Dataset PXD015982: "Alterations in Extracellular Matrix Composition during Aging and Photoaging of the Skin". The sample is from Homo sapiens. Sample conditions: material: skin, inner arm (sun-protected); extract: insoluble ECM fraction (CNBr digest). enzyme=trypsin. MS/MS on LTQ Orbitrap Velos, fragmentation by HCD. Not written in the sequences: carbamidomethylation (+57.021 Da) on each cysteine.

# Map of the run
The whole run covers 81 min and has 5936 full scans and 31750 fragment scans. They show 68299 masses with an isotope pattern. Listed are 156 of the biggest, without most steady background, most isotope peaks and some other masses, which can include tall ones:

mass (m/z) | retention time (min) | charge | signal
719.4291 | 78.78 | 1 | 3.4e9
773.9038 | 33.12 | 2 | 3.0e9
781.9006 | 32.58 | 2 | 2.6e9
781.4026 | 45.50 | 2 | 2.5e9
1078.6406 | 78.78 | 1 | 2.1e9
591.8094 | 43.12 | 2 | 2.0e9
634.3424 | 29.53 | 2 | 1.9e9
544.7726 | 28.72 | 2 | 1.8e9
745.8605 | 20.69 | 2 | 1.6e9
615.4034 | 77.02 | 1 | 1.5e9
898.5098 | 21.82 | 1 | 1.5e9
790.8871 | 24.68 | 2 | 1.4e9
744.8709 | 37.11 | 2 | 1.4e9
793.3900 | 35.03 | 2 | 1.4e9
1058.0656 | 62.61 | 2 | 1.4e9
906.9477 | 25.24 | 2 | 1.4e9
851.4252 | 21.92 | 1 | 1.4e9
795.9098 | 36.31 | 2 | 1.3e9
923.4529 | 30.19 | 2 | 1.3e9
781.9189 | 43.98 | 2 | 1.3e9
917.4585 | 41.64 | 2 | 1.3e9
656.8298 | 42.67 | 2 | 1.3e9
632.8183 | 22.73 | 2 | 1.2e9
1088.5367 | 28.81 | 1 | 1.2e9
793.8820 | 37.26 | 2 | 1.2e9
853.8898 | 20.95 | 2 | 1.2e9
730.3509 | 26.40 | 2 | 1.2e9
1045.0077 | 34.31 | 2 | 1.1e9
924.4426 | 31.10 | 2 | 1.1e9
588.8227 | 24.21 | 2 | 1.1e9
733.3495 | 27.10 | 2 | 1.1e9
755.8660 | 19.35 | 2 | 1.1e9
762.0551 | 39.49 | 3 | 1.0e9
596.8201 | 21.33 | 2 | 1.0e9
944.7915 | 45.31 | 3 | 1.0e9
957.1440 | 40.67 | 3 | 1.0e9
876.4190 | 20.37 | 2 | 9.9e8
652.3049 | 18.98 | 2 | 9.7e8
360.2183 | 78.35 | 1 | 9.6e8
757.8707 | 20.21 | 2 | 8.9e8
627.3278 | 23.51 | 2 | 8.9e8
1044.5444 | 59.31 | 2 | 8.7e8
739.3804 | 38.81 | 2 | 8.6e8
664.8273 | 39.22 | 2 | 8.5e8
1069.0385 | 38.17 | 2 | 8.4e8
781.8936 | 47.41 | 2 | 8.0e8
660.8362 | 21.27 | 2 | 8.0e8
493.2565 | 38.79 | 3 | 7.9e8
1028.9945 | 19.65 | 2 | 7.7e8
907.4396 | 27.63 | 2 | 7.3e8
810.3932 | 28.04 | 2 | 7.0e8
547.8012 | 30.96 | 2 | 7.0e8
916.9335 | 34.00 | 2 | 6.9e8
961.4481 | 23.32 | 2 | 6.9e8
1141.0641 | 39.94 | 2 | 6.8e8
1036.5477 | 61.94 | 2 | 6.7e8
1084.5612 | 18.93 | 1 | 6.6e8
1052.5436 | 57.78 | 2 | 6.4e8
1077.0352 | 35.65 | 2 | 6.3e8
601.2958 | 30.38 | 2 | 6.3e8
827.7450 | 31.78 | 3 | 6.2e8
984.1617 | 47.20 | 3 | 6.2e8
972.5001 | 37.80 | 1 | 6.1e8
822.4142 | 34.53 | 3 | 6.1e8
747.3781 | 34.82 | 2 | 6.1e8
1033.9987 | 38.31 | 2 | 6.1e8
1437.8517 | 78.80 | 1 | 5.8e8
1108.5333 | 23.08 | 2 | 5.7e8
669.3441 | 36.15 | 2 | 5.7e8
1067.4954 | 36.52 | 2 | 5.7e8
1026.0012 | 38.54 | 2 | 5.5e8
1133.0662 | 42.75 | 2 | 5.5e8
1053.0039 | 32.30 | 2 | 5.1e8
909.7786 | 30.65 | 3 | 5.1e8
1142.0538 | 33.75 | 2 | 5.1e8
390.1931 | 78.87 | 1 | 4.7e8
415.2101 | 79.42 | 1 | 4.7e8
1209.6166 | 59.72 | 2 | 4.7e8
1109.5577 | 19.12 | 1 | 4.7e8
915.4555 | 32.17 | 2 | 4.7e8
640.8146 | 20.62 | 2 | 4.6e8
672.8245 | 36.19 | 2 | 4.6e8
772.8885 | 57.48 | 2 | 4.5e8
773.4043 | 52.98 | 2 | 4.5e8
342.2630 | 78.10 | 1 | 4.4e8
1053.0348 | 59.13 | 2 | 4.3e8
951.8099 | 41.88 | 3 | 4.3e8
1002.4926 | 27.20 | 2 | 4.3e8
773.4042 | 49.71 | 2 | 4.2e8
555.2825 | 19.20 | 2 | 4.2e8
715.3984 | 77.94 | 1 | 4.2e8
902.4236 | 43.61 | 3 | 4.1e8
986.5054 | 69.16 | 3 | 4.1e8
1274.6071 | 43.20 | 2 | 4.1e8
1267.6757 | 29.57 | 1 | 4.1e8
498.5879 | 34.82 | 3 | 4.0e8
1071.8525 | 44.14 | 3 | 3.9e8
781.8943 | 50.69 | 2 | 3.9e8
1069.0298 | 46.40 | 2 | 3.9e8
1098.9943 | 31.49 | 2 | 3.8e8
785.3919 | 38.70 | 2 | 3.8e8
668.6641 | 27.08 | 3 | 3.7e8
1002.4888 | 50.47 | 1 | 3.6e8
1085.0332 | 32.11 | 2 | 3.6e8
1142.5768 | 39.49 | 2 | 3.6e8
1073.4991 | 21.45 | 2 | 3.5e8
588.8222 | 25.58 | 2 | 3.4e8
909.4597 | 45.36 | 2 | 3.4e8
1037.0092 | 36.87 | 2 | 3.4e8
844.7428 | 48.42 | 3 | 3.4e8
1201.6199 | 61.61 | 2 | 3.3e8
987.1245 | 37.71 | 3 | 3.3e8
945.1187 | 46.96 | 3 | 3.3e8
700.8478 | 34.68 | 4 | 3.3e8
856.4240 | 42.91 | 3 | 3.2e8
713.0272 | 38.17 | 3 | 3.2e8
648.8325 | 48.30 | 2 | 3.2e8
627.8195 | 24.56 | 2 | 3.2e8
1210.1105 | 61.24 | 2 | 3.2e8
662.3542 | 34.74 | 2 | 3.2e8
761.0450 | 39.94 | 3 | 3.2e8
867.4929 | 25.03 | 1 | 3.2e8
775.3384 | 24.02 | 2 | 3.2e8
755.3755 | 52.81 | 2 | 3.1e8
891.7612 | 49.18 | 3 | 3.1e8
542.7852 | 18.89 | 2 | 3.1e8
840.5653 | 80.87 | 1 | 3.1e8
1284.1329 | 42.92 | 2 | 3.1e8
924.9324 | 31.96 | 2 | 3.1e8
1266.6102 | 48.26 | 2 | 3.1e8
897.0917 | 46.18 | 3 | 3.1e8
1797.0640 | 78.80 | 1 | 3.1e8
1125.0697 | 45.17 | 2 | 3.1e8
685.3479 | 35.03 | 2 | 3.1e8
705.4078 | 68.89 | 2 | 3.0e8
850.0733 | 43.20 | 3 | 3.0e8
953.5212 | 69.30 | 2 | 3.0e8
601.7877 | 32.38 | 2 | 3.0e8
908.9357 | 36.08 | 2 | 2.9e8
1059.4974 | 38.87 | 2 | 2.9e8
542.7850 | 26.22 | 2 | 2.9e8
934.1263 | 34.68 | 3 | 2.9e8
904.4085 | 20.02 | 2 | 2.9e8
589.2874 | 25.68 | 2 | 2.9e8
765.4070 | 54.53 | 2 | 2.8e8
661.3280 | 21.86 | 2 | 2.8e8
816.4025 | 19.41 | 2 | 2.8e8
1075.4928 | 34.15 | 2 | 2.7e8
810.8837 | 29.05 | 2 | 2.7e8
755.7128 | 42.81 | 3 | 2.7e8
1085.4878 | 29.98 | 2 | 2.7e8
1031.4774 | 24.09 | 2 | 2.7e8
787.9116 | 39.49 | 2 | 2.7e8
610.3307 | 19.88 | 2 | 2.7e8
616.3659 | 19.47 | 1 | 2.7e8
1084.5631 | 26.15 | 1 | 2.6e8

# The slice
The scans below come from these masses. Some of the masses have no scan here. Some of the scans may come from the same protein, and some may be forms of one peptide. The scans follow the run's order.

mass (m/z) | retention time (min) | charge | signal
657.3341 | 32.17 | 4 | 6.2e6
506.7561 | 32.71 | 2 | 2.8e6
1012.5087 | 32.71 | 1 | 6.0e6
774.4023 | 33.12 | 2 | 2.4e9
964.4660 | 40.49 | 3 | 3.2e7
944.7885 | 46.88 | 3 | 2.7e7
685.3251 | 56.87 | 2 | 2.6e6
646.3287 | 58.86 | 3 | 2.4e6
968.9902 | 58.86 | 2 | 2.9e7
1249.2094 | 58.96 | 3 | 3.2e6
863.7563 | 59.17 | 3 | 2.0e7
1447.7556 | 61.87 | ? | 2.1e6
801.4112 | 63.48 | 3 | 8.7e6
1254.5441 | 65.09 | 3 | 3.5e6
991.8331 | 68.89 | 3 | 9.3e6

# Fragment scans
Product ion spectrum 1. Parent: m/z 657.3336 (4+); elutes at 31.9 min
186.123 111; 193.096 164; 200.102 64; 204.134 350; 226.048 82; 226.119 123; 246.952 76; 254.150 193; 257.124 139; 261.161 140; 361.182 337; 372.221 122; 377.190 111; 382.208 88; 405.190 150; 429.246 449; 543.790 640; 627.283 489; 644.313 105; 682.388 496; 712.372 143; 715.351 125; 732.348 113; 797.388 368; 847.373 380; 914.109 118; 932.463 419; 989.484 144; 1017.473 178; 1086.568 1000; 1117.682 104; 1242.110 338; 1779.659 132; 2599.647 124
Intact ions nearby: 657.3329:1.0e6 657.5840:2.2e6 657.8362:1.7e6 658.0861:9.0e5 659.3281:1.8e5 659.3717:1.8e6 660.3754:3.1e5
Match: GERGYP[Oxidation]GNIGPVGAAGAP[Oxidation]GPHGPVGPAGK (20%); GERGYP[Oxidation]GNIGPVGAAGAPGP[Oxidation]HGPVGPAGK (15%); none of these (65%)
The doubt is over which residue is modified.
Protein: Collagen alpha-2(I) chain (COL1A2, P08123), if the peptide is right
Fragment matches for the first candidate:
186.123 111 = y2-H2O; 193.096 164 = unassigned; 200.102 64 = int. GAA; 204.134 350 = y2; 226.048 82 = unassigned; 226.119 123 = int. GPA; 246.952 76 = unassigned; 254.150 193 = int. GPV; 257.124 139 = int. GAAG; 261.161 140 = unassigned; 361.182 337 = unassigned; 372.221 122 = y4; 377.190 111 = int. RGY; 382.208 88 = int. NIGP; 405.190 150 = int. P[Oxidation]GPH; 429.246 449 = y5; 543.790 640 = y12++; 627.283 489 = unassigned; 644.313 105 = unassigned; 682.388 496 = y8; 712.372 143 = unassigned; 715.351 125 = unassigned; 732.348 113 = unassigned; 797.388 368 = unassigned; 847.373 380 = b8; 914.109 118 = unassigned; 932.463 419 = unassigned; 989.484 144 = a10; 1017.473 178 = b10; 1086.568 1000 = y12; 1117.682 104 = unassigned; 1242.110 338 = unassigned; 1779.659 132 = unassigned; 2599.647 124 = unassigned

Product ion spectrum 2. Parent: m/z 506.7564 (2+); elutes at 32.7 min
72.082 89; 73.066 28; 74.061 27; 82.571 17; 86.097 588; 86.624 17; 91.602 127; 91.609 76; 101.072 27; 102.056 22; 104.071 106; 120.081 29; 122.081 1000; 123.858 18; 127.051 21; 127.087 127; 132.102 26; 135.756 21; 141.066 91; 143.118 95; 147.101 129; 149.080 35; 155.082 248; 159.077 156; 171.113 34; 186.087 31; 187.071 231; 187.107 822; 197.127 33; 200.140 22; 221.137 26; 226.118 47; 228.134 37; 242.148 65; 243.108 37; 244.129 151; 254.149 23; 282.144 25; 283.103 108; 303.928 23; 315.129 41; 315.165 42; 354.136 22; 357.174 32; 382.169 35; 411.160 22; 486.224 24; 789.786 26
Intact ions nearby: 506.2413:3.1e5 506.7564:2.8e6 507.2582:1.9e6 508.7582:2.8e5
Match: GEIGAVGNAGPA (99%)
Protein: Collagen alpha-2(I) chain (COL1A2, P08123)
Fragment matches:
72.082 89 = immonium V; 73.066 28 = unassigned; 74.061 27 = unassigned; 82.571 17 = unassigned; 86.097 588 = immonium L/I; 86.624 17 = unassigned; 91.602 127 = unassigned; 91.609 76 = unassigned; 101.072 27 = unassigned; 102.056 22 = immonium E; 104.071 106 = unassigned; 120.081 29 = unassigned; 122.081 1000 = unassigned; 123.858 18 = unassigned; 127.051 21 = unassigned; 127.087 127 = int. GP-CO; 132.102 26 = unassigned; 135.756 21 = unassigned; 141.066 91 = unassigned; 143.118 95 = int. IG-CO; 147.101 129 = unassigned; 149.080 35 = unassigned; 155.082 248 = int. GP; 159.077 156 = a2; 171.113 34 = int. IG; 186.087 31 = int. NA; 187.071 231 = b2; 187.107 822 = y2; 197.127 33 = unassigned; 200.140 22 = unassigned; 221.137 26 = unassigned; 226.118 47 = y3-H2O; 228.134 37 = int. GAV; 242.148 65 = int. IGA; 243.108 37 = int. GNA; 244.129 151 = y3; 254.149 23 = unassigned; 282.144 25 = b3-H2O; 283.103 108 = unassigned; 303.928 23 = unassigned; 315.129 41 = unassigned; 315.165 42 = y4; 354.136 22 = unassigned; 357.174 32 = b4; 382.169 35 = unassigned; 411.160 22 = unassigned; 486.224 24 = y6; 789.786 26 = unassigned

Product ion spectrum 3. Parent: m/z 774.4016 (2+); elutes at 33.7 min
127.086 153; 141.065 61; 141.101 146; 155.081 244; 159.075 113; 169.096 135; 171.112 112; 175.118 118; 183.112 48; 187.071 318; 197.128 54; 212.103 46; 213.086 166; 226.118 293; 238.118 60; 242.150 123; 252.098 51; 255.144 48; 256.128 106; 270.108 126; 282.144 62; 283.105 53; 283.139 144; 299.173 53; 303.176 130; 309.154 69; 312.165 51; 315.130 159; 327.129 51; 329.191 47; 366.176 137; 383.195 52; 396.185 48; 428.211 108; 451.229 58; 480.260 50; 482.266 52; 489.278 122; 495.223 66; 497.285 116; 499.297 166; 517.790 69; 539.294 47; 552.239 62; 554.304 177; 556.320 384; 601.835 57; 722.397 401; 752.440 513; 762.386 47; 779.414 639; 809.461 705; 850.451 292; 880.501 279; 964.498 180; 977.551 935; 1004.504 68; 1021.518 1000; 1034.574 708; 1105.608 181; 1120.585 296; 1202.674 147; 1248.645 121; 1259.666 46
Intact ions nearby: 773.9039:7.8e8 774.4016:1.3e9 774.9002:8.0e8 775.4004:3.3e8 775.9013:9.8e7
Match: GETGPAGPAGPVGPVGAR selected as M+1 (90%)
Protein: Collagen alpha-1(I) chain (COL1A1, P02452)
Fragment matches:
127.086 153 = int. GP-CO; 141.065 61 = unassigned; 141.101 146 = int. PA-CO; 155.081 244 = int. GP; 159.075 113 = a2; 169.096 135 = int. PA; 171.112 112 = unassigned; 175.118 118 = y1; 183.112 48 = unassigned; 187.071 318 = b2; 197.128 54 = int. PV; 212.103 46 = unassigned; 213.086 166 = unassigned; 226.118 293 = int. GPA; 238.118 60 = int. TGP-H2O; 242.150 123 = unassigned; 252.098 51 = unassigned; 255.144 48 = unassigned; 256.128 106 = int. TGP; 270.108 126 = b3-H2O; 282.144 62 = unassigned; 283.105 53 = unassigned; 283.139 144 = int. GPAG; 299.173 53 = unassigned; 303.176 130 = y3; 309.154 69 = unassigned; 312.165 51 = unassigned; 315.130 159 = unassigned; 327.129 51 = b4-H2O; 329.191 47 = unassigned; 366.176 137 = unassigned; 383.195 52 = unassigned; 396.185 48 = unassigned; 428.211 108 = unassigned; 451.229 58 = int. PAGPAG; 480.260 50 = unassigned; 482.266 52 = y5-NH3; 489.278 122 = y11++; 495.223 66 = b6-H2O; 497.285 116 = unassigned; 499.297 166 = y5; 517.790 69 = y12++; 539.294 47 = y6-NH3; 552.239 62 = b7-H2O; 554.304 177 = unassigned; 556.320 384 = y6; 601.835 57 = y14++; 722.397 401 = unassigned; 752.440 513 = y8; 762.386 47 = unassigned; 779.414 639 = unassigned; 809.461 705 = y9; 850.451 292 = unassigned; 880.501 279 = y10; 964.498 180 = unassigned; 977.551 935 = y11; 1004.504 68 = unassigned; 1021.518 1000 = unassigned; 1034.574 708 = y12; 1105.608 181 = y13; 1120.585 296 = unassigned; 1202.674 147 = unassigned; 1248.645 121 = unassigned; 1259.666 46 = unassigned

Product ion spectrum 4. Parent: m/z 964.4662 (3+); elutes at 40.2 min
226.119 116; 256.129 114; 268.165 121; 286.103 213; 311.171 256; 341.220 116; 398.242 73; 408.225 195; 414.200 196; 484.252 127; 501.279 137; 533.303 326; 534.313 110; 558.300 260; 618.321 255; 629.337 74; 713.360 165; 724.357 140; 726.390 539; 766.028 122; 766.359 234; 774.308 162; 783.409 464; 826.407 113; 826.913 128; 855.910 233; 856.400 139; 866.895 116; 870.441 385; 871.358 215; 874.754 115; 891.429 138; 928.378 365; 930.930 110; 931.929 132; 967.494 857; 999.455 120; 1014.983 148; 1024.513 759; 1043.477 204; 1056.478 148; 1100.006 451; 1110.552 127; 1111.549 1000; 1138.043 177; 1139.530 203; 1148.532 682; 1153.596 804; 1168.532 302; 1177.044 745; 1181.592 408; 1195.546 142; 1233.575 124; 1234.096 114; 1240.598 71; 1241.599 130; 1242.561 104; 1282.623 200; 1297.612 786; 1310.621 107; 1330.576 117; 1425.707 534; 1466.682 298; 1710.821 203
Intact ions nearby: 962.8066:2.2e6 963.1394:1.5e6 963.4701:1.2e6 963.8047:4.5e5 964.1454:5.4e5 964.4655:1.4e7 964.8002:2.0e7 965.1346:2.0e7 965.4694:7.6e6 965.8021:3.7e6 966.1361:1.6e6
Match: unidentified

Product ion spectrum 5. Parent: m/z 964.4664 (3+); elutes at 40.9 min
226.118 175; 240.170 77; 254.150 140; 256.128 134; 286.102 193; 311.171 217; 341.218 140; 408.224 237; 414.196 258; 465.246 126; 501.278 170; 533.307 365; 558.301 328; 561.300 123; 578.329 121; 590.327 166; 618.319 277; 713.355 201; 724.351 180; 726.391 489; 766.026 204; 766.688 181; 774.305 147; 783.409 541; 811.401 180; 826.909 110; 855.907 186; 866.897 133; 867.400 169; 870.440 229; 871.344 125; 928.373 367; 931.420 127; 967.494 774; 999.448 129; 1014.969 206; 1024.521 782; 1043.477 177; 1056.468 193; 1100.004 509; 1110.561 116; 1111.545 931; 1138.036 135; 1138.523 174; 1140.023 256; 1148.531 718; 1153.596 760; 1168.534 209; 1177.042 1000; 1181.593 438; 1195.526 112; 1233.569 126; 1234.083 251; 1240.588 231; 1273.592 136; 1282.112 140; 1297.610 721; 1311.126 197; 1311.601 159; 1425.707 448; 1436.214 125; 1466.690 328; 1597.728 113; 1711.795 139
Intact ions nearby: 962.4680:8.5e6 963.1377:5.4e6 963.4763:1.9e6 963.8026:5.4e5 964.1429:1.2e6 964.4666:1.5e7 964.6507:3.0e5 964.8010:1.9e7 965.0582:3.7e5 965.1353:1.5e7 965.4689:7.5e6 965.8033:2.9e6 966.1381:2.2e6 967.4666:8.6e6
Match: unknown

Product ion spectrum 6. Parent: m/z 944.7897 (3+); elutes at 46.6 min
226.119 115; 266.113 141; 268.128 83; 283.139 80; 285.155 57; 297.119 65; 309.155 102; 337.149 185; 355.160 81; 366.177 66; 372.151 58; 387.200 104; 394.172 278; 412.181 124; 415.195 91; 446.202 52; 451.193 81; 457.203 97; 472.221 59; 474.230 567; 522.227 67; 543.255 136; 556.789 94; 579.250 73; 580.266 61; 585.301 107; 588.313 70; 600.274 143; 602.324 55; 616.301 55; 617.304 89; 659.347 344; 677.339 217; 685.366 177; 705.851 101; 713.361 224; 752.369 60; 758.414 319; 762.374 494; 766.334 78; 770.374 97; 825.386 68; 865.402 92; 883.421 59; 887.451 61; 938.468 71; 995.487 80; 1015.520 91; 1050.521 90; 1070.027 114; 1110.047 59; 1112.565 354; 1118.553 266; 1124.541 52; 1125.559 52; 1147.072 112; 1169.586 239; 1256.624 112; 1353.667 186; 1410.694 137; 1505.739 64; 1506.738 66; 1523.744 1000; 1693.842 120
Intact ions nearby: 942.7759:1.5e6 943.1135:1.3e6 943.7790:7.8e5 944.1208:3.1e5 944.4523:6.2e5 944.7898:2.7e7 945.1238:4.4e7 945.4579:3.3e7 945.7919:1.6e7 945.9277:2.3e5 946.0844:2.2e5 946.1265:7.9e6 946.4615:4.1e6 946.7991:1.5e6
Match: unidentified

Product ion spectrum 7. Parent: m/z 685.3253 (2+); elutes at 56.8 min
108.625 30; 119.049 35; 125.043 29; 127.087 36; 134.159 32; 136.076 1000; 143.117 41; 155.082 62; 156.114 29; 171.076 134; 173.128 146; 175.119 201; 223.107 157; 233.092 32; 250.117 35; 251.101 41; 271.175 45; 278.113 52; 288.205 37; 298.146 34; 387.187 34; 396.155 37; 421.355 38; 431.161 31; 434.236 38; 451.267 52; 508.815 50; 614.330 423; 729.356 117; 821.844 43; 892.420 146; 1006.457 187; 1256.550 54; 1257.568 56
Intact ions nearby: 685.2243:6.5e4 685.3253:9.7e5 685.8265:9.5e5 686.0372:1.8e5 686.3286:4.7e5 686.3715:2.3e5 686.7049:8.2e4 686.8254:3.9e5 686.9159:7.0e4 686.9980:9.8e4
Match: ISYNYDYYIR (99%)
Protein: Dermatopontin (DPT, Q07507)
Fragment matches:
108.625 30 = unassigned; 119.049 35 = unassigned; 125.043 29 = unassigned; 127.087 36 = unassigned; 134.159 32 = unassigned; 136.076 1000 = immonium Y; 143.117 41 = unassigned; 155.082 62 = unassigned; 156.114 29 = unassigned; 171.076 134 = unassigned; 173.128 146 = a2; 175.119 201 = y1; 223.107 157 = int. SY-CO; 233.092 32 = int. SY-H2O; 250.117 35 = int. YN-CO; 251.101 41 = int. SY; 271.175 45 = y2-NH3; 278.113 52 = int. YN; 288.205 37 = y2; 298.146 34 = unassigned; 387.187 34 = unassigned; 396.155 37 = unassigned; 421.355 38 = unassigned; 431.161 31 = unassigned; 434.236 38 = y3-NH3; 451.267 52 = y3; 508.815 50 = unassigned; 614.330 423 = y4; 729.356 117 = y5; 821.844 43 = unassigned; 892.420 146 = y6; 1006.457 187 = y7; 1256.550 54 = y9; 1257.568 56 = y9 isotope

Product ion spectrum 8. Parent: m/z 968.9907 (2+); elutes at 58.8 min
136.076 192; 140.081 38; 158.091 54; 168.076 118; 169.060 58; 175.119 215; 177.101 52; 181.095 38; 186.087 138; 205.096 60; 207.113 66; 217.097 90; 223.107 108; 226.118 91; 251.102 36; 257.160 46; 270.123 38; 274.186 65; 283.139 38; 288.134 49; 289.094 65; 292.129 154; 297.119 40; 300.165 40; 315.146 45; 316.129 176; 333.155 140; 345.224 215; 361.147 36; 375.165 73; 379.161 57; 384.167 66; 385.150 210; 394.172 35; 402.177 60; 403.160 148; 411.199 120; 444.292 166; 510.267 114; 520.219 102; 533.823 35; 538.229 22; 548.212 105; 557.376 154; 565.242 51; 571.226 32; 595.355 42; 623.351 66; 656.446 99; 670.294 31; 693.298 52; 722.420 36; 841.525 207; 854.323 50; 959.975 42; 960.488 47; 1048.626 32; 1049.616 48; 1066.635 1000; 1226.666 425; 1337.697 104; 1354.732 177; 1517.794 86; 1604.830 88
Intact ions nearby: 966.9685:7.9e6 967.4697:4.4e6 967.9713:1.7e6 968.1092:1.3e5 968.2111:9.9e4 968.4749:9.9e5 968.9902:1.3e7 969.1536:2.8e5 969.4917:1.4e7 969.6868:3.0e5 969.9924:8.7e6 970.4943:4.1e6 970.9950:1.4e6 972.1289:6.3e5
Match: QGFSYQCPQGQVIVAVR (99%)
Protein: Dermatopontin (DPT, Q07507)
Fragment matches:
136.076 192 = immonium Y; 140.081 38 = unassigned; 158.091 54 = a2; 168.076 118 = b2-H2O; 169.060 58 = b2-NH3; 175.119 215 = y1; 177.101 52 = int. GF-CO; 181.095 38 = unassigned; 186.087 138 = b2; 205.096 60 = int. GF; 207.113 66 = unassigned; 217.097 90 = unassigned; 223.107 108 = int. SY-CO; 226.118 91 = int. PQ; 251.102 36 = int. SY; 257.160 46 = y2-NH3; 270.123 38 = unassigned; 274.186 65 = y2; 283.139 38 = int. PQG; 288.134 49 = unassigned; 289.094 65 = int. QC; 292.129 154 = int. YQ; 297.119 40 = unassigned; 300.165 40 = unassigned; 315.146 45 = b3-H2O; 316.129 176 = b3-NH3; 333.155 140 = b3; 345.224 215 = y3; 361.147 36 = int. SYQ-H2O; 375.165 73 = unassigned; 379.161 57 = int. SYQ; 384.167 66 = unassigned; 385.150 210 = unassigned; 394.172 35 = unassigned; 402.177 60 = b4-H2O; 403.160 148 = b4-NH3; 411.199 120 = int. PQGQ; 444.292 166 = y4; 510.267 114 = int. PQGQV; 520.219 102 = unassigned; 533.823 35 = y10++; 538.229 22 = unassigned; 548.212 105 = unassigned; 557.376 154 = y5; 565.242 51 = b5-H2O; 571.226 32 = unassigned; 595.355 42 = unassigned; 623.351 66 = int. PQGQVI; 656.446 99 = y6; 670.294 31 = unassigned; 693.298 52 = b6-H2O; 722.420 36 = unassigned; 841.525 207 = y8; 854.323 50 = unassigned; 959.975 42 = parent-H2O++; 960.488 47 = parent-H2O++ isotope; 1048.626 32 = unassigned; 1049.616 48 = y10-NH3; 1066.635 1000 = y10; 1226.666 425 = y11; 1337.697 104 = y12-NH3; 1354.732 177 = y12; 1517.794 86 = y13; 1604.830 88 = y14

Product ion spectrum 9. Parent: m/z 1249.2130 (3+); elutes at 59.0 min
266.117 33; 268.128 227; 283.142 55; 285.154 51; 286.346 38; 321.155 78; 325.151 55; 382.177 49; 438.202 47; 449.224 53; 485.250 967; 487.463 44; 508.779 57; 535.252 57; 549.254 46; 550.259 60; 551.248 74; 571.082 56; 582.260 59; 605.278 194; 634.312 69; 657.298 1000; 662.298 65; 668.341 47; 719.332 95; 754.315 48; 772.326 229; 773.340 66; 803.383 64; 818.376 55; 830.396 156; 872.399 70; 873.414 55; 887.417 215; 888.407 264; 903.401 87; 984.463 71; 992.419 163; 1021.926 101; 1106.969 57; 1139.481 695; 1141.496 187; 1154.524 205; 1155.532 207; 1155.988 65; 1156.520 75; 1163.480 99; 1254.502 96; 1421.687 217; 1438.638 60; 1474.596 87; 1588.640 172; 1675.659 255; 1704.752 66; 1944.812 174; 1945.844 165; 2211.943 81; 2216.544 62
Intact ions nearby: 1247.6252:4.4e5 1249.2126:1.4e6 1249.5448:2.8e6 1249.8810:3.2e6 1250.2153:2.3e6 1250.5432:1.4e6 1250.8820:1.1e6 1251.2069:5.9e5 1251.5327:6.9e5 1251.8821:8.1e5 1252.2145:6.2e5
Match: GPQGHQGPAGPP[Oxidation]GP[Oxidation]P[Oxidation]GPP[Oxidation]GPP[Oxidation]GVSGGGYDFGYDGDFYR (45%); GPQGHQGPAGPP[Oxidation]GPP[Oxidation]GP[Oxidation]P[Oxidation]GPP[Oxidation]GVSGGGYDFGYDGDFYR (25%); none of these (30%)
The doubt is over which residue is modified.
Protein: Collagen alpha-2(I) chain (COL1A2, P08123), if the peptide is right
Fragment matches for the first candidate:
266.117 33 = b3-NH3; 268.128 227 = int. GPP[Oxidation]; 283.142 55 = b3; 285.154 51 = unassigned; 286.346 38 = unassigned; 321.155 78 = y2-NH3; 325.151 55 = int. GPP[Oxidation]G; 382.177 49 = unassigned; 438.202 47 = int. P[Oxidation]GPP[Oxidation]G; 449.224 53 = unassigned; 485.250 967 = y3; 487.463 44 = unassigned; 508.779 57 = unassigned; 535.252 57 = int. P[Oxidation]GPP[Oxidation]GP; 549.254 46 = b12++; 550.259 60 = unassigned; 551.248 74 = int. PP[Oxidation]GP[Oxidation]P[Oxidation]G; 571.082 56 = unassigned; 582.260 59 = y4-H2O; 605.278 194 = b6; 634.312 69 = a7; 657.298 1000 = y5; 662.298 65 = b7; 668.341 47 = unassigned; 719.332 95 = b16++; 754.315 48 = y6-H2O; 772.326 229 = y6; 773.340 66 = y6 isotope; 803.383 64 = unassigned; 818.376 55 = unassigned; 830.396 156 = b9; 872.399 70 = unassigned; 873.414 55 = unassigned; 887.417 215 = b10; 888.407 264 = unassigned; 903.401 87 = unassigned; 984.463 71 = b11; 992.419 163 = y8; 1021.926 101 = unassigned; 1106.969 57 = unassigned; 1139.481 695 = y9; 1141.496 187 = unassigned; 1154.524 205 = b13; 1155.532 207 = b13 isotope; 1155.988 65 = unassigned; 1156.520 75 = b27-NH3++; 1163.480 99 = unassigned; 1254.502 96 = y10; 1421.687 217 = unassigned; 1438.638 60 = unassigned; 1474.596 87 = y12; 1588.640 172 = y14; 1675.659 255 = y15; 1704.752 66 = b19; 1944.812 174 = y18; 1945.844 165 = y18 isotope; 2211.943 81 = y21; 2216.544 62 = unassigned

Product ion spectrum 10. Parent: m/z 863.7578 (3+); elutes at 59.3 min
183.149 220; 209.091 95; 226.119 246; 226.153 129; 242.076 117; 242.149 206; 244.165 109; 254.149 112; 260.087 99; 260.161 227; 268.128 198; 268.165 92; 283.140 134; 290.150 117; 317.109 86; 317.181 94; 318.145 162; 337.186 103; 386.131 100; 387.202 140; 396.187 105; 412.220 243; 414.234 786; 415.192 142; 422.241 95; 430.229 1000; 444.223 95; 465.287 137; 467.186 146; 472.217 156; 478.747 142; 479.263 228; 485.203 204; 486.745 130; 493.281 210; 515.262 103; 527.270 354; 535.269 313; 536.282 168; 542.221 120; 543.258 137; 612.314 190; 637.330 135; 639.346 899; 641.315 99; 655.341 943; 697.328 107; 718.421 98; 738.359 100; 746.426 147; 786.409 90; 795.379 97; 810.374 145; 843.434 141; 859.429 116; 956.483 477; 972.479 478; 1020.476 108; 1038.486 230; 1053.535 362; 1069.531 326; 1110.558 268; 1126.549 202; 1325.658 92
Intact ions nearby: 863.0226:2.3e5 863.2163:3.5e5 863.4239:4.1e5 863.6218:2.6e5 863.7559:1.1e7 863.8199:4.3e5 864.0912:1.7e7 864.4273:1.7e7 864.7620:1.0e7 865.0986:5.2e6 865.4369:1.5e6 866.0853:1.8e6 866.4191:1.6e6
Match: GSDGSVGPVGPAGP[Oxidation]IGSAGPPGFPGAP[Oxidation]GP[Oxidation]K (10%); GSDGSVGPVGPAGP[Oxidation]IGSAGPP[Oxidation]GFPGAPGP[Oxidation]K (5%); GSDGSVGPVGPAGPIGSAGPP[Oxidation]GFPGAP[Oxidation]GP[Oxidation]K (5%); GSDGSVGPVGPAGP[Oxidation]IGSAGPP[Oxidation]GFPGAP[Oxidation]GPK (5%); none of these (75%)
The doubt is over which residue is modified.
Protein: Collagen alpha-2(I) chain (COL1A2, P08123), if the peptide is right
Fragment matches for the first candidate:
183.149 220 = unassigned; 209.091 95 = unassigned; 226.119 246 = int. GPA; 226.153 129 = unassigned; 242.076 117 = b3-H2O; 242.149 206 = y2-H2O; 244.165 109 = unassigned; 254.149 112 = int. VGP; 260.087 99 = b3; 260.161 227 = y2; 268.128 198 = unassigned; 268.165 92 = unassigned; 283.140 134 = int. GPAG; 290.150 117 = unassigned; 317.109 86 = b4; 317.181 94 = y3; 318.145 162 = unassigned; 337.186 103 = unassigned; 386.131 100 = b5-H2O; 387.202 140 = unassigned; 396.187 105 = int. PGAP[Oxidation]G; 412.220 243 = y4-H2O; 414.234 786 = unassigned; 415.192 142 = unassigned; 422.241 95 = int. PVGPA; 430.229 1000 = y4; 444.223 95 = unassigned; 465.287 137 = unassigned; 467.186 146 = unassigned; 472.217 156 = unassigned; 478.747 142 = y10++; 479.263 228 = int. PVGPAG; 485.203 204 = b6-H2O; 486.745 130 = unassigned; 493.281 210 = unassigned; 515.262 103 = unassigned; 527.270 354 = y11++; 535.269 313 = unassigned; 536.282 168 = unassigned; 542.221 120 = b7-H2O; 543.258 137 = unassigned; 612.314 190 = unassigned; 637.330 135 = unassigned; 639.346 899 = unassigned; 641.315 99 = unassigned; 655.341 943 = y7; 697.328 107 = unassigned; 718.421 98 = unassigned; 738.359 100 = unassigned; 746.426 147 = unassigned; 786.409 90 = unassigned; 795.379 97 = unassigned; 810.374 145 = unassigned; 843.434 141 = unassigned; 859.429 116 = y9; 956.483 477 = y10; 972.479 478 = unassigned; 1020.476 108 = b13-H2O; 1038.486 230 = b13; 1053.535 362 = y11; 1069.531 326 = unassigned; 1110.558 268 = y12; 1126.549 202 = unassigned; 1325.658 92 = y15

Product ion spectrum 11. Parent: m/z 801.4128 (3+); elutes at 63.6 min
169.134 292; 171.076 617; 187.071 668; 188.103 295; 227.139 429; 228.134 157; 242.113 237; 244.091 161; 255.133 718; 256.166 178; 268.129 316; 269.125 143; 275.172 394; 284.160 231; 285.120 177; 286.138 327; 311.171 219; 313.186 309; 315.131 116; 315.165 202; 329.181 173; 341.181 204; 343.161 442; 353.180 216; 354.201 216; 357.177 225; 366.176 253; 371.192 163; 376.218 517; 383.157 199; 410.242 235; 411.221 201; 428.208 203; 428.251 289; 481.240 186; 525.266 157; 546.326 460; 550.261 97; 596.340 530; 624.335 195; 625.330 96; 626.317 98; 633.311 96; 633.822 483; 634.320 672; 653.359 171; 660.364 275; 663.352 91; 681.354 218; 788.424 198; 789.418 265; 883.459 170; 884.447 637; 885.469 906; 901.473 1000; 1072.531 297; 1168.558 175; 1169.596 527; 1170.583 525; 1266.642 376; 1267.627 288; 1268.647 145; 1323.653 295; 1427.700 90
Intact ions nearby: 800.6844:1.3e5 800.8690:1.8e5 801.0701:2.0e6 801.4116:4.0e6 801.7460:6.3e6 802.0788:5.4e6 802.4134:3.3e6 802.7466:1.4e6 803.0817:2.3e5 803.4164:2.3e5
Match: GEVGLP[Oxidation]GLSGPVGPPGNP[Oxidation]GANGLTGAK (65%); none of these (35%)
Protein: Collagen alpha-2(I) chain (COL1A2, P08123), if the peptide is right
Fragment matches:
169.134 292 = unassigned; 171.076 617 = unassigned; 187.071 668 = b2; 188.103 295 = unassigned; 227.139 429 = unassigned; 228.134 157 = unassigned; 242.113 237 = int. SGP; 244.091 161 = unassigned; 255.133 718 = unassigned; 256.166 178 = unassigned; 268.129 316 = b3-H2O; 269.125 143 = int. PGN; 275.172 394 = y3; 284.160 231 = int. GLP[Oxidation]; 285.120 177 = int. GNP[Oxidation]; 286.138 327 = b3; 311.171 219 = int. GPVG; 313.186 309 = unassigned; 315.131 116 = unassigned; 315.165 202 = a4; 329.181 173 = int. GLTG; 341.181 204 = int. GLP[Oxidation]G; 343.161 442 = b4; 353.180 216 = unassigned; 354.201 216 = unassigned; 357.177 225 = unassigned; 366.176 253 = int. PPGN; 371.192 163 = int. P[Oxidation]GLS; 376.218 517 = y4; 383.157 199 = unassigned; 410.242 235 = unassigned; 411.221 201 = unassigned; 428.208 203 = int. P[Oxidation]GLSG; 428.251 289 = unassigned; 481.240 186 = unassigned; 525.266 157 = int. P[Oxidation]GLSGP; 546.326 460 = y6; 550.261 97 = unassigned; 596.340 530 = unassigned; 624.335 195 = unassigned; 625.330 96 = unassigned; 626.317 98 = b7; 633.311 96 = unassigned; 633.822 483 = y14++; 634.320 672 = y14++ isotope; 653.359 171 = unassigned; 660.364 275 = y7; 663.352 91 = unassigned; 681.354 218 = unassigned; 788.424 198 = y9; 789.418 265 = unassigned; 883.459 170 = b10; 884.447 637 = y10-NH3; 885.469 906 = unassigned; 901.473 1000 = y10; 1072.531 297 = y12; 1168.558 175 = unassigned; 1169.596 527 = y13; 1170.583 525 = y13 isotope; 1266.642 376 = y14; 1267.627 288 = y14 isotope; 1268.647 145 = y14 2nd isotope; 1323.653 295 = y15; 1427.700 90 = unassigned

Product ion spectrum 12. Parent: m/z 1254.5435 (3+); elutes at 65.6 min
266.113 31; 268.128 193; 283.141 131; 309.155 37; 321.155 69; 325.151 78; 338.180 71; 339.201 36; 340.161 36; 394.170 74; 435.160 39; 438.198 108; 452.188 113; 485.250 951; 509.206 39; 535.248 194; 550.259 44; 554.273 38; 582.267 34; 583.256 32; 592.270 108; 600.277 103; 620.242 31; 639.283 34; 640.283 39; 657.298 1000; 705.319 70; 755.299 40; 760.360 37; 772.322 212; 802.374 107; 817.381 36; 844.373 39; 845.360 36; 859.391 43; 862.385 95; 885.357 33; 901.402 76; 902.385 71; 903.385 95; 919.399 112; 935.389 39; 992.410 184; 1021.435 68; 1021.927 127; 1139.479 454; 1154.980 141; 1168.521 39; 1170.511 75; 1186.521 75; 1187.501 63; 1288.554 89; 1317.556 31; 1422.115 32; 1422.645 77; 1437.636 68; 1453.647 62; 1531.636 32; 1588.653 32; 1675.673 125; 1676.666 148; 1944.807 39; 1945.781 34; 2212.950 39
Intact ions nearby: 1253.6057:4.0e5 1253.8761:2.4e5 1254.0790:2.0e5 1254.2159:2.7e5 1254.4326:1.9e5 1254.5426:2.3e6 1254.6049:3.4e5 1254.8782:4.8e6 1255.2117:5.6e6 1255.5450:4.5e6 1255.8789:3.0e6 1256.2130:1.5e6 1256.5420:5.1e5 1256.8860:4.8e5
Match: GP[Oxidation]QGHQGP[Oxidation]AGPP[Oxidation]GPP[Oxidation]GP[Oxidation]PGPP[Oxidation]GVSGGGYDFGYDGDFYR (15%); GP[Oxidation]QGHQGP[Oxidation]AGP[Oxidation]PGPP[Oxidation]GPP[Oxidation]GPP[Oxidation]GVSGGGYDFGYDGDFYR (15%); none of these (70%)
The doubt is over which residue is modified.
Protein: Collagen alpha-2(I) chain (COL1A2, P08123), if the peptide is right
Fragment matches for the first candidate:
266.113 31 = unassigned; 268.128 193 = int. GPP[Oxidation]; 283.141 131 = unassigned; 309.155 37 = unassigned; 321.155 69 = y2-NH3; 325.151 78 = int. GPP[Oxidation]G; 338.180 71 = y2; 339.201 36 = unassigned; 340.161 36 = unassigned; 394.170 74 = unassigned; 435.160 39 = unassigned; 438.198 108 = int. P[Oxidation]GPP[Oxidation]G; 452.188 113 = unassigned; 485.250 951 = y3; 509.206 39 = unassigned; 535.248 194 = int. PP[Oxidation]GPP[Oxidation]G; 550.259 44 = unassigned; 554.273 38 = unassigned; 582.267 34 = y4-H2O; 583.256 32 = y4-NH3; 592.270 108 = unassigned; 600.277 103 = y4; 620.242 31 = unassigned; 639.283 34 = y5-H2O; 640.283 39 = unassigned; 657.298 1000 = y5; 705.319 70 = unassigned; 755.299 40 = y6-NH3; 760.360 37 = unassigned; 772.322 212 = y6; 802.374 107 = unassigned; 817.381 36 = unassigned; 844.373 39 = b9-H2O; 845.360 36 = b9-NH3; 859.391 43 = unassigned; 862.385 95 = b9; 885.357 33 = unassigned; 901.402 76 = b10-H2O; 902.385 71 = b10-NH3; 903.385 95 = unassigned; 919.399 112 = b10; 935.389 39 = y7; 992.410 184 = y8; 1021.435 68 = y19++; 1021.927 127 = y19++ isotope; 1139.479 454 = y9; 1154.980 141 = y22++; 1168.521 39 = b13-H2O; 1170.511 75 = unassigned; 1186.521 75 = b13; 1187.501 63 = unassigned; 1288.554 89 = y25++; 1317.556 31 = unassigned; 1422.115 32 = y28++; 1422.645 77 = unassigned; 1437.636 68 = unassigned; 1453.647 62 = b16; 1531.636 32 = unassigned; 1588.653 32 = y14; 1675.673 125 = y15; 1676.666 148 = y15 isotope; 1944.807 39 = y18; 1945.781 34 = y18 isotope; 2212.950 39 = unassigned

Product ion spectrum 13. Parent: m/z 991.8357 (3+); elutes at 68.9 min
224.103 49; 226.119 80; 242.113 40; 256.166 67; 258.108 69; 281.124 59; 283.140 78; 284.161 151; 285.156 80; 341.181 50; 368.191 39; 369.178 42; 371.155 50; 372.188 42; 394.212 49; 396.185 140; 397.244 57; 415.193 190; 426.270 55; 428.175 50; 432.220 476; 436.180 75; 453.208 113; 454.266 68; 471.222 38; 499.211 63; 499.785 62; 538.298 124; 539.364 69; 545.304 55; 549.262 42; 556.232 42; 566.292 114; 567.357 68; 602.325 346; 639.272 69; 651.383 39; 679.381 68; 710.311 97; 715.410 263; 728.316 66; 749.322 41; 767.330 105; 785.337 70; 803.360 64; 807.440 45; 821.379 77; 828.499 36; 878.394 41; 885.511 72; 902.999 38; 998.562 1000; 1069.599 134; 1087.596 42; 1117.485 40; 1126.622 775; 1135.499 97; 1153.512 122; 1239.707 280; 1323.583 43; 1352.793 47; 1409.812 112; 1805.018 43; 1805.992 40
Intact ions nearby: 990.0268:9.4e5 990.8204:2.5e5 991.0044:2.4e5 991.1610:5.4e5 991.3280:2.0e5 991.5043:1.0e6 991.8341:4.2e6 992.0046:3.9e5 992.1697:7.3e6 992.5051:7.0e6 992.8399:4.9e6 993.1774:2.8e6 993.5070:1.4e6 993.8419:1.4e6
Match: GPSGEAGTAGPP[Oxidation]GTP[Oxidation]GP[Oxidation]QGLLGAP[Oxidation]GILGLP[Oxidation]GSR (65%); none of these (35%)
Protein: Collagen alpha-2(I) chain (COL1A2, P08123), if the peptide is right
Fragment matches:
224.103 49 = b3-H2O; 226.119 80 = int. AGP; 242.113 40 = b3; 256.166 67 = unassigned; 258.108 69 = int. GEA; 281.124 59 = b4-H2O; 283.140 78 = unassigned; 284.161 151 = int. P[Oxidation]GI; 285.156 80 = unassigned; 341.181 50 = int. GLP[Oxidation]G; 368.191 39 = unassigned; 369.178 42 = int. PP[Oxidation]GT; 371.155 50 = int. PSGE; 372.188 42 = unassigned; 394.212 49 = unassigned; 396.185 140 = unassigned; 397.244 57 = int. P[Oxidation]GIL; 415.193 190 = y4-NH3; 426.270 55 = unassigned; 428.175 50 = b5; 432.220 476 = y4; 436.180 75 = unassigned; 453.208 113 = unassigned; 454.266 68 = int. P[Oxidation]GILG; 471.222 38 = a6; 499.211 63 = b6; 499.785 62 = y10++; 538.298 124 = unassigned; 539.364 69 = unassigned; 545.304 55 = y5; 549.262 42 = unassigned; 556.232 42 = b7; 566.292 114 = unassigned; 567.357 68 = int. P[Oxidation]GILGL; 602.325 346 = y6; 639.272 69 = b8-H2O; 651.383 39 = unassigned; 679.381 68 = unassigned; 710.311 97 = b9-H2O; 715.410 263 = y7; 728.316 66 = b9; 749.322 41 = unassigned; 767.330 105 = b10-H2O; 785.337 70 = b10; 803.360 64 = unassigned; 807.440 45 = unassigned; 821.379 77 = unassigned; 828.499 36 = y8; 878.394 41 = unassigned; 885.511 72 = y9; 902.999 38 = unassigned; 998.562 1000 = y10; 1069.599 134 = y11; 1087.596 42 = unassigned; 1117.485 40 = unassigned; 1126.622 775 = y12; 1135.499 97 = b14-H2O; 1153.512 122 = b14; 1239.707 280 = y13; 1323.583 43 = b16; 1352.793 47 = y14; 1409.812 112 = y15; 1805.018 43 = unassigned; 1805.992 40 = unassigned

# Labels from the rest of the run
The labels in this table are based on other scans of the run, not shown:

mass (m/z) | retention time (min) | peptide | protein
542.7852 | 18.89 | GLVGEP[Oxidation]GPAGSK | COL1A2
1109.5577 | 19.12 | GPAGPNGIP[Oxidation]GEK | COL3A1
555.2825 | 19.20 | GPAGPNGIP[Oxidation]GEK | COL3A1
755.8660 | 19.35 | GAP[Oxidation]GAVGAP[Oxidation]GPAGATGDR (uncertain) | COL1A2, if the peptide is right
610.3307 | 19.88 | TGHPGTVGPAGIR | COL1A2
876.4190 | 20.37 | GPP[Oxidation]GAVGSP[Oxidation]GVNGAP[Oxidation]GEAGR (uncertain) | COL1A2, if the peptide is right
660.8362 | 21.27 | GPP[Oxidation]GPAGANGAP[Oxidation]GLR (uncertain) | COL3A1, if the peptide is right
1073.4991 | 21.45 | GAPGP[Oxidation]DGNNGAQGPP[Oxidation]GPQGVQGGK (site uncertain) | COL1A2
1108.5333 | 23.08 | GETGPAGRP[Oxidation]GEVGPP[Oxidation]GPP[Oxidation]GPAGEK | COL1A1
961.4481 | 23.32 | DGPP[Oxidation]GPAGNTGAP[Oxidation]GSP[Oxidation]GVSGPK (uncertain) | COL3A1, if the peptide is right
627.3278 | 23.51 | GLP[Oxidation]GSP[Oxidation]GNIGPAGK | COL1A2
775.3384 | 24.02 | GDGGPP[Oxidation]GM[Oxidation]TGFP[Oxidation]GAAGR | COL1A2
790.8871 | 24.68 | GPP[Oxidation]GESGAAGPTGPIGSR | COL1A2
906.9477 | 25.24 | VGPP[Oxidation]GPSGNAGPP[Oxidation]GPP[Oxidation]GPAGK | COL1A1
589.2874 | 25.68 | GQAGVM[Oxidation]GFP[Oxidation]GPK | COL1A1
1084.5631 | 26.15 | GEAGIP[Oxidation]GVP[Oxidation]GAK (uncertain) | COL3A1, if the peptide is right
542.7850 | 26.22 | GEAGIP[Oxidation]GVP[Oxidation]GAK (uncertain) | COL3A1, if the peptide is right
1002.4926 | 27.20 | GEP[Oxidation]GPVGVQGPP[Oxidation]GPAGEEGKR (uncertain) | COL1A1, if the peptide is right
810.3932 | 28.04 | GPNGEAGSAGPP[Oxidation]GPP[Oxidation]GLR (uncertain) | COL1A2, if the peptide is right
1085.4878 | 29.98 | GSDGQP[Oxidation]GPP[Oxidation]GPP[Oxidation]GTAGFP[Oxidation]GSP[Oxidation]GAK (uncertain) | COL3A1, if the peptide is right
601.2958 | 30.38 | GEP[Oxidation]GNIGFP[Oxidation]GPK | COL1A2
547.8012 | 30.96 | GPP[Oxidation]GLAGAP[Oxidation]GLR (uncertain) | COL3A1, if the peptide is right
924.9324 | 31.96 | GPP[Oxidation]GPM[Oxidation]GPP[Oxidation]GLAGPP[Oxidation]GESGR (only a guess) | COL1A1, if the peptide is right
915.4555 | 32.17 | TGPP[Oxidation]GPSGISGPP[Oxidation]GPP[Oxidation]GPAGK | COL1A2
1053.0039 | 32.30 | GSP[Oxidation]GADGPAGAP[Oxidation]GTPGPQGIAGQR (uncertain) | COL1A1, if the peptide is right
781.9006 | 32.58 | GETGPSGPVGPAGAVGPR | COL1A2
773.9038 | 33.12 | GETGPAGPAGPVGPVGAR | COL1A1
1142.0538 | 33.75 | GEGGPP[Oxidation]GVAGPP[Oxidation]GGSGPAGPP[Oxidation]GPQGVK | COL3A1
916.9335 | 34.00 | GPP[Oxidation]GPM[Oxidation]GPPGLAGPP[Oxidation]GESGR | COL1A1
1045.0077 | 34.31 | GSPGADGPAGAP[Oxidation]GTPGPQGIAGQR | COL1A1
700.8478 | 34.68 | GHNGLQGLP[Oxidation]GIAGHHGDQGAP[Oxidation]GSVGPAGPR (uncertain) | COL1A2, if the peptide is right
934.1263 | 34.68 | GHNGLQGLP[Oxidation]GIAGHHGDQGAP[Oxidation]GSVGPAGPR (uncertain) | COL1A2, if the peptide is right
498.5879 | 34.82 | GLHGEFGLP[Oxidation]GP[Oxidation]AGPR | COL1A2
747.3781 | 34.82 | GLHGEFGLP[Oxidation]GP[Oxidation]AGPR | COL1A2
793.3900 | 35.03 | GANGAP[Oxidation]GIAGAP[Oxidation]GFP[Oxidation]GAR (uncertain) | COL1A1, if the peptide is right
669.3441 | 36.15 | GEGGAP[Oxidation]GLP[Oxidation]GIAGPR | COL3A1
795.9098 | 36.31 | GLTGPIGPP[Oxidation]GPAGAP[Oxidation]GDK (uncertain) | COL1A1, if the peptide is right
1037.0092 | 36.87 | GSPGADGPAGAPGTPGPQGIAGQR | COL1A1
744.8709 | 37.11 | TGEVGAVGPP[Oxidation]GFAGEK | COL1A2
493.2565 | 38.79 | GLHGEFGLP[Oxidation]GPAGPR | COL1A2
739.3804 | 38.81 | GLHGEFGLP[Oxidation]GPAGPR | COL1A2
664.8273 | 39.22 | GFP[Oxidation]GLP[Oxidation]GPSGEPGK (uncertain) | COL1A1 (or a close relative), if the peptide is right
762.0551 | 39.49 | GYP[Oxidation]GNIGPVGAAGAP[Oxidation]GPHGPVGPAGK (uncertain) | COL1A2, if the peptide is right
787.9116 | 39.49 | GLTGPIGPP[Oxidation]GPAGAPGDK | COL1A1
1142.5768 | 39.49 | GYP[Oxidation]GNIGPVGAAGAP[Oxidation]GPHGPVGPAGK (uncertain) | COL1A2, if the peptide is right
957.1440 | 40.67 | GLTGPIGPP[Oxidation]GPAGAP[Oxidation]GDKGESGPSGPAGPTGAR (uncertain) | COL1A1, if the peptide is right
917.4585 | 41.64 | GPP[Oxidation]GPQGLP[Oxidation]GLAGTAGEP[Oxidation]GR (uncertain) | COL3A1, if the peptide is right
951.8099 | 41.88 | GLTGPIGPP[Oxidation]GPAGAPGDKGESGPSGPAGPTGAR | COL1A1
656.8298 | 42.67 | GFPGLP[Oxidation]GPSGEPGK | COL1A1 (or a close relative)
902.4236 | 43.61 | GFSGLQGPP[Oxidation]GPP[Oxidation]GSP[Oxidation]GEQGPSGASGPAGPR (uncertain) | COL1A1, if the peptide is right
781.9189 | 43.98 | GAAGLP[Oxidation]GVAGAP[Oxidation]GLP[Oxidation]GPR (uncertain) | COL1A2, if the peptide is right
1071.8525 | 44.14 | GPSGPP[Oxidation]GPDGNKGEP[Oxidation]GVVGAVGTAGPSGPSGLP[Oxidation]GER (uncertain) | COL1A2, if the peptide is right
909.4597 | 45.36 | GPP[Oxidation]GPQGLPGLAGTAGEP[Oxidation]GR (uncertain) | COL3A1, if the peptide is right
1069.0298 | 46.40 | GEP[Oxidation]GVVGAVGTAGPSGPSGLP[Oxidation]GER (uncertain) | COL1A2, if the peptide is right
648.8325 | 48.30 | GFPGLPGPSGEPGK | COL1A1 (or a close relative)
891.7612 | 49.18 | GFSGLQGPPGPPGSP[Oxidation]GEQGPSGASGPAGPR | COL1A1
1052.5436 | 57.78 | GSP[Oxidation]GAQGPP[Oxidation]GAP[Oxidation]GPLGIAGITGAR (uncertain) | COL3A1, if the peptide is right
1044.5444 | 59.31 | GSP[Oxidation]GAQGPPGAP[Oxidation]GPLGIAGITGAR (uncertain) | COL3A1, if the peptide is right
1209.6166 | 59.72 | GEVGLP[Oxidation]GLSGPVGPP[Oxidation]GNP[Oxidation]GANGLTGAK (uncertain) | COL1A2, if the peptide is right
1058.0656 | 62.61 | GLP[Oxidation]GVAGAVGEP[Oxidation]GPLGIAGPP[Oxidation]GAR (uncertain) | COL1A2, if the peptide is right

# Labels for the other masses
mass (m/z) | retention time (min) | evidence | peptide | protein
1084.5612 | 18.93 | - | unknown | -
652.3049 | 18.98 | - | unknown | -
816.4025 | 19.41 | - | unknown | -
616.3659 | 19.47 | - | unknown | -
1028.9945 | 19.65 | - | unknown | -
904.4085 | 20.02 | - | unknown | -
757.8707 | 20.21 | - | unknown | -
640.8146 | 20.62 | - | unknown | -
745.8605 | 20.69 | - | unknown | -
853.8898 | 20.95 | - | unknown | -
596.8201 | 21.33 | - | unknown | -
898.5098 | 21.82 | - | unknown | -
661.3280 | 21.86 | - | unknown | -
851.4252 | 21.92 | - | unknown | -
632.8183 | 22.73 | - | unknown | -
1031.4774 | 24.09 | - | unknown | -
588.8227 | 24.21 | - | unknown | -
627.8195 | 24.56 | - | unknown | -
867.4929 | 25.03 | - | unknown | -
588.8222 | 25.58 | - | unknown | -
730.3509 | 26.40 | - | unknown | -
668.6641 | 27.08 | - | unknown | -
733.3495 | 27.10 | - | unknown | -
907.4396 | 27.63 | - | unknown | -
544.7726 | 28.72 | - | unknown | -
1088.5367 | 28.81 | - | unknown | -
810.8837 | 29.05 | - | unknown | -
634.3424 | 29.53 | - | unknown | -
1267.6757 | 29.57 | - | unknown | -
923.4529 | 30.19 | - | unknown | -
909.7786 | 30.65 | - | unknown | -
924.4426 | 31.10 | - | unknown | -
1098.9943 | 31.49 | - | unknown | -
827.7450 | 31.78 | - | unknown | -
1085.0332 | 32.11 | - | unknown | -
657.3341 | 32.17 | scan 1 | GERGYP[Oxidation]GNIGPVGAAGAP[Oxidation]GPHGPVGPAGK (only a guess) | COL1A2, if the peptide is right
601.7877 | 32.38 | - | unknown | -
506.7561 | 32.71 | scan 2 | GEIGAVGNAGPA | COL1A2
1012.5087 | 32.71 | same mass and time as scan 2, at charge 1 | GEIGAVGNAGPA | COL1A2
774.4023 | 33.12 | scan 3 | GETGPAGPAGPVGPVGAR selected as M+1 | COL1A1
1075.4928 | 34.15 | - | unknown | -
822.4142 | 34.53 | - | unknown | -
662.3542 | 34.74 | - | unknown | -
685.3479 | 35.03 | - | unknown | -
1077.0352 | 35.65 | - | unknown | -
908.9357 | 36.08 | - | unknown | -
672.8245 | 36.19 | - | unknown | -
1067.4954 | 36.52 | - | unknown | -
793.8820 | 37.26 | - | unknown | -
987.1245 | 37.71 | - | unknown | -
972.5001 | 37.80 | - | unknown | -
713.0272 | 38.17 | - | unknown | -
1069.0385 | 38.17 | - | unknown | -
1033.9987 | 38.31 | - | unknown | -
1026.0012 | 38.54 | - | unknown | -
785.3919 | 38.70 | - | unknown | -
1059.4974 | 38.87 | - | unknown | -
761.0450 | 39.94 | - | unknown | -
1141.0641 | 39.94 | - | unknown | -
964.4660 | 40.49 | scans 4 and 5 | unknown | -
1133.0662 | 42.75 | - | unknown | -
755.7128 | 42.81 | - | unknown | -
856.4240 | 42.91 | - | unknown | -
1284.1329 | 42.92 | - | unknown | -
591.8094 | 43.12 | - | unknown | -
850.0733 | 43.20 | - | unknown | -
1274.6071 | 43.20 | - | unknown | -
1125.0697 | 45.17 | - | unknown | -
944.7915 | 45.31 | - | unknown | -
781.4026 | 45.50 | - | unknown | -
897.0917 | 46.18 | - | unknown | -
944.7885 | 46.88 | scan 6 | unknown | -
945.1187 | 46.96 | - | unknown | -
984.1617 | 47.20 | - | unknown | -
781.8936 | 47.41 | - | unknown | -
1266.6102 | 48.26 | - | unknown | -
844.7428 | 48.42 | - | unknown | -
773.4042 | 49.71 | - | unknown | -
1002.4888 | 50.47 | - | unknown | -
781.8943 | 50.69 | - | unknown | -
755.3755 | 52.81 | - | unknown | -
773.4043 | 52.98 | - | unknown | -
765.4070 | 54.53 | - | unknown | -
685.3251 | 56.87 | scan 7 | ISYNYDYYIR | DPT
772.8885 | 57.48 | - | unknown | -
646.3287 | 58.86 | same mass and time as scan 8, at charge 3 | QGFSYQCPQGQVIVAVR | DPT
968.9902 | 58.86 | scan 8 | QGFSYQCPQGQVIVAVR | DPT
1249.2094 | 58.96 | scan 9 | GPQGHQGPAGPP[Oxidation]GP[Oxidation]P[Oxidation]GPP[Oxidation]GPP[Oxidation]GVSGGGYDFGYDGDFYR (only a guess) | COL1A2, if the peptide is right
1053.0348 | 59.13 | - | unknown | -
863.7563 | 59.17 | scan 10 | GSDGSVGPVGPAGP[Oxidation]IGSAGPPGFPGAP[Oxidation]GP[Oxidation]K (only a guess) | COL1A2, if the peptide is right
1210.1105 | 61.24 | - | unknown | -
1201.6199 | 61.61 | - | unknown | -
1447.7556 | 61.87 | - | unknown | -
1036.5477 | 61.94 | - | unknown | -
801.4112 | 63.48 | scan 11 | GEVGLP[Oxidation]GLSGPVGPPGNP[Oxidation]GANGLTGAK (uncertain) | COL1A2, if the peptide is right
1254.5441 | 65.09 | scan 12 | GP[Oxidation]QGHQGP[Oxidation]AGPP[Oxidation]GPP[Oxidation]GP[Oxidation]PGPP[Oxidation]GVSGGGYDFGYDGDFYR (only a guess) | COL1A2, if the peptide is right
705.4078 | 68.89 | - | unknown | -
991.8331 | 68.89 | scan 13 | GPSGEAGTAGPP[Oxidation]GTP[Oxidation]GP[Oxidation]QGLLGAP[Oxidation]GILGLP[Oxidation]GSR (uncertain) | COL1A2, if the peptide is right
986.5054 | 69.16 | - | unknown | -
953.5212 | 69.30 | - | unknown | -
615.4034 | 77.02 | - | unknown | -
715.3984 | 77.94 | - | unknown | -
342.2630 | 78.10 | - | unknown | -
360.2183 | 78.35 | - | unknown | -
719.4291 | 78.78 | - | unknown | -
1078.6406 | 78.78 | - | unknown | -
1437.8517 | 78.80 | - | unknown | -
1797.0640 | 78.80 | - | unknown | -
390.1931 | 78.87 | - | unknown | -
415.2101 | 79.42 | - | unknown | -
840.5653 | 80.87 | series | likely a PEG-type polymer or detergent, in a series with steps of C2H4O | -

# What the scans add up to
- Scans 7 and 8: 2 peptides of Dermatopontin (DPT, Q07507). These scans cover residues 44-60 and 160-169 of its 201 residues.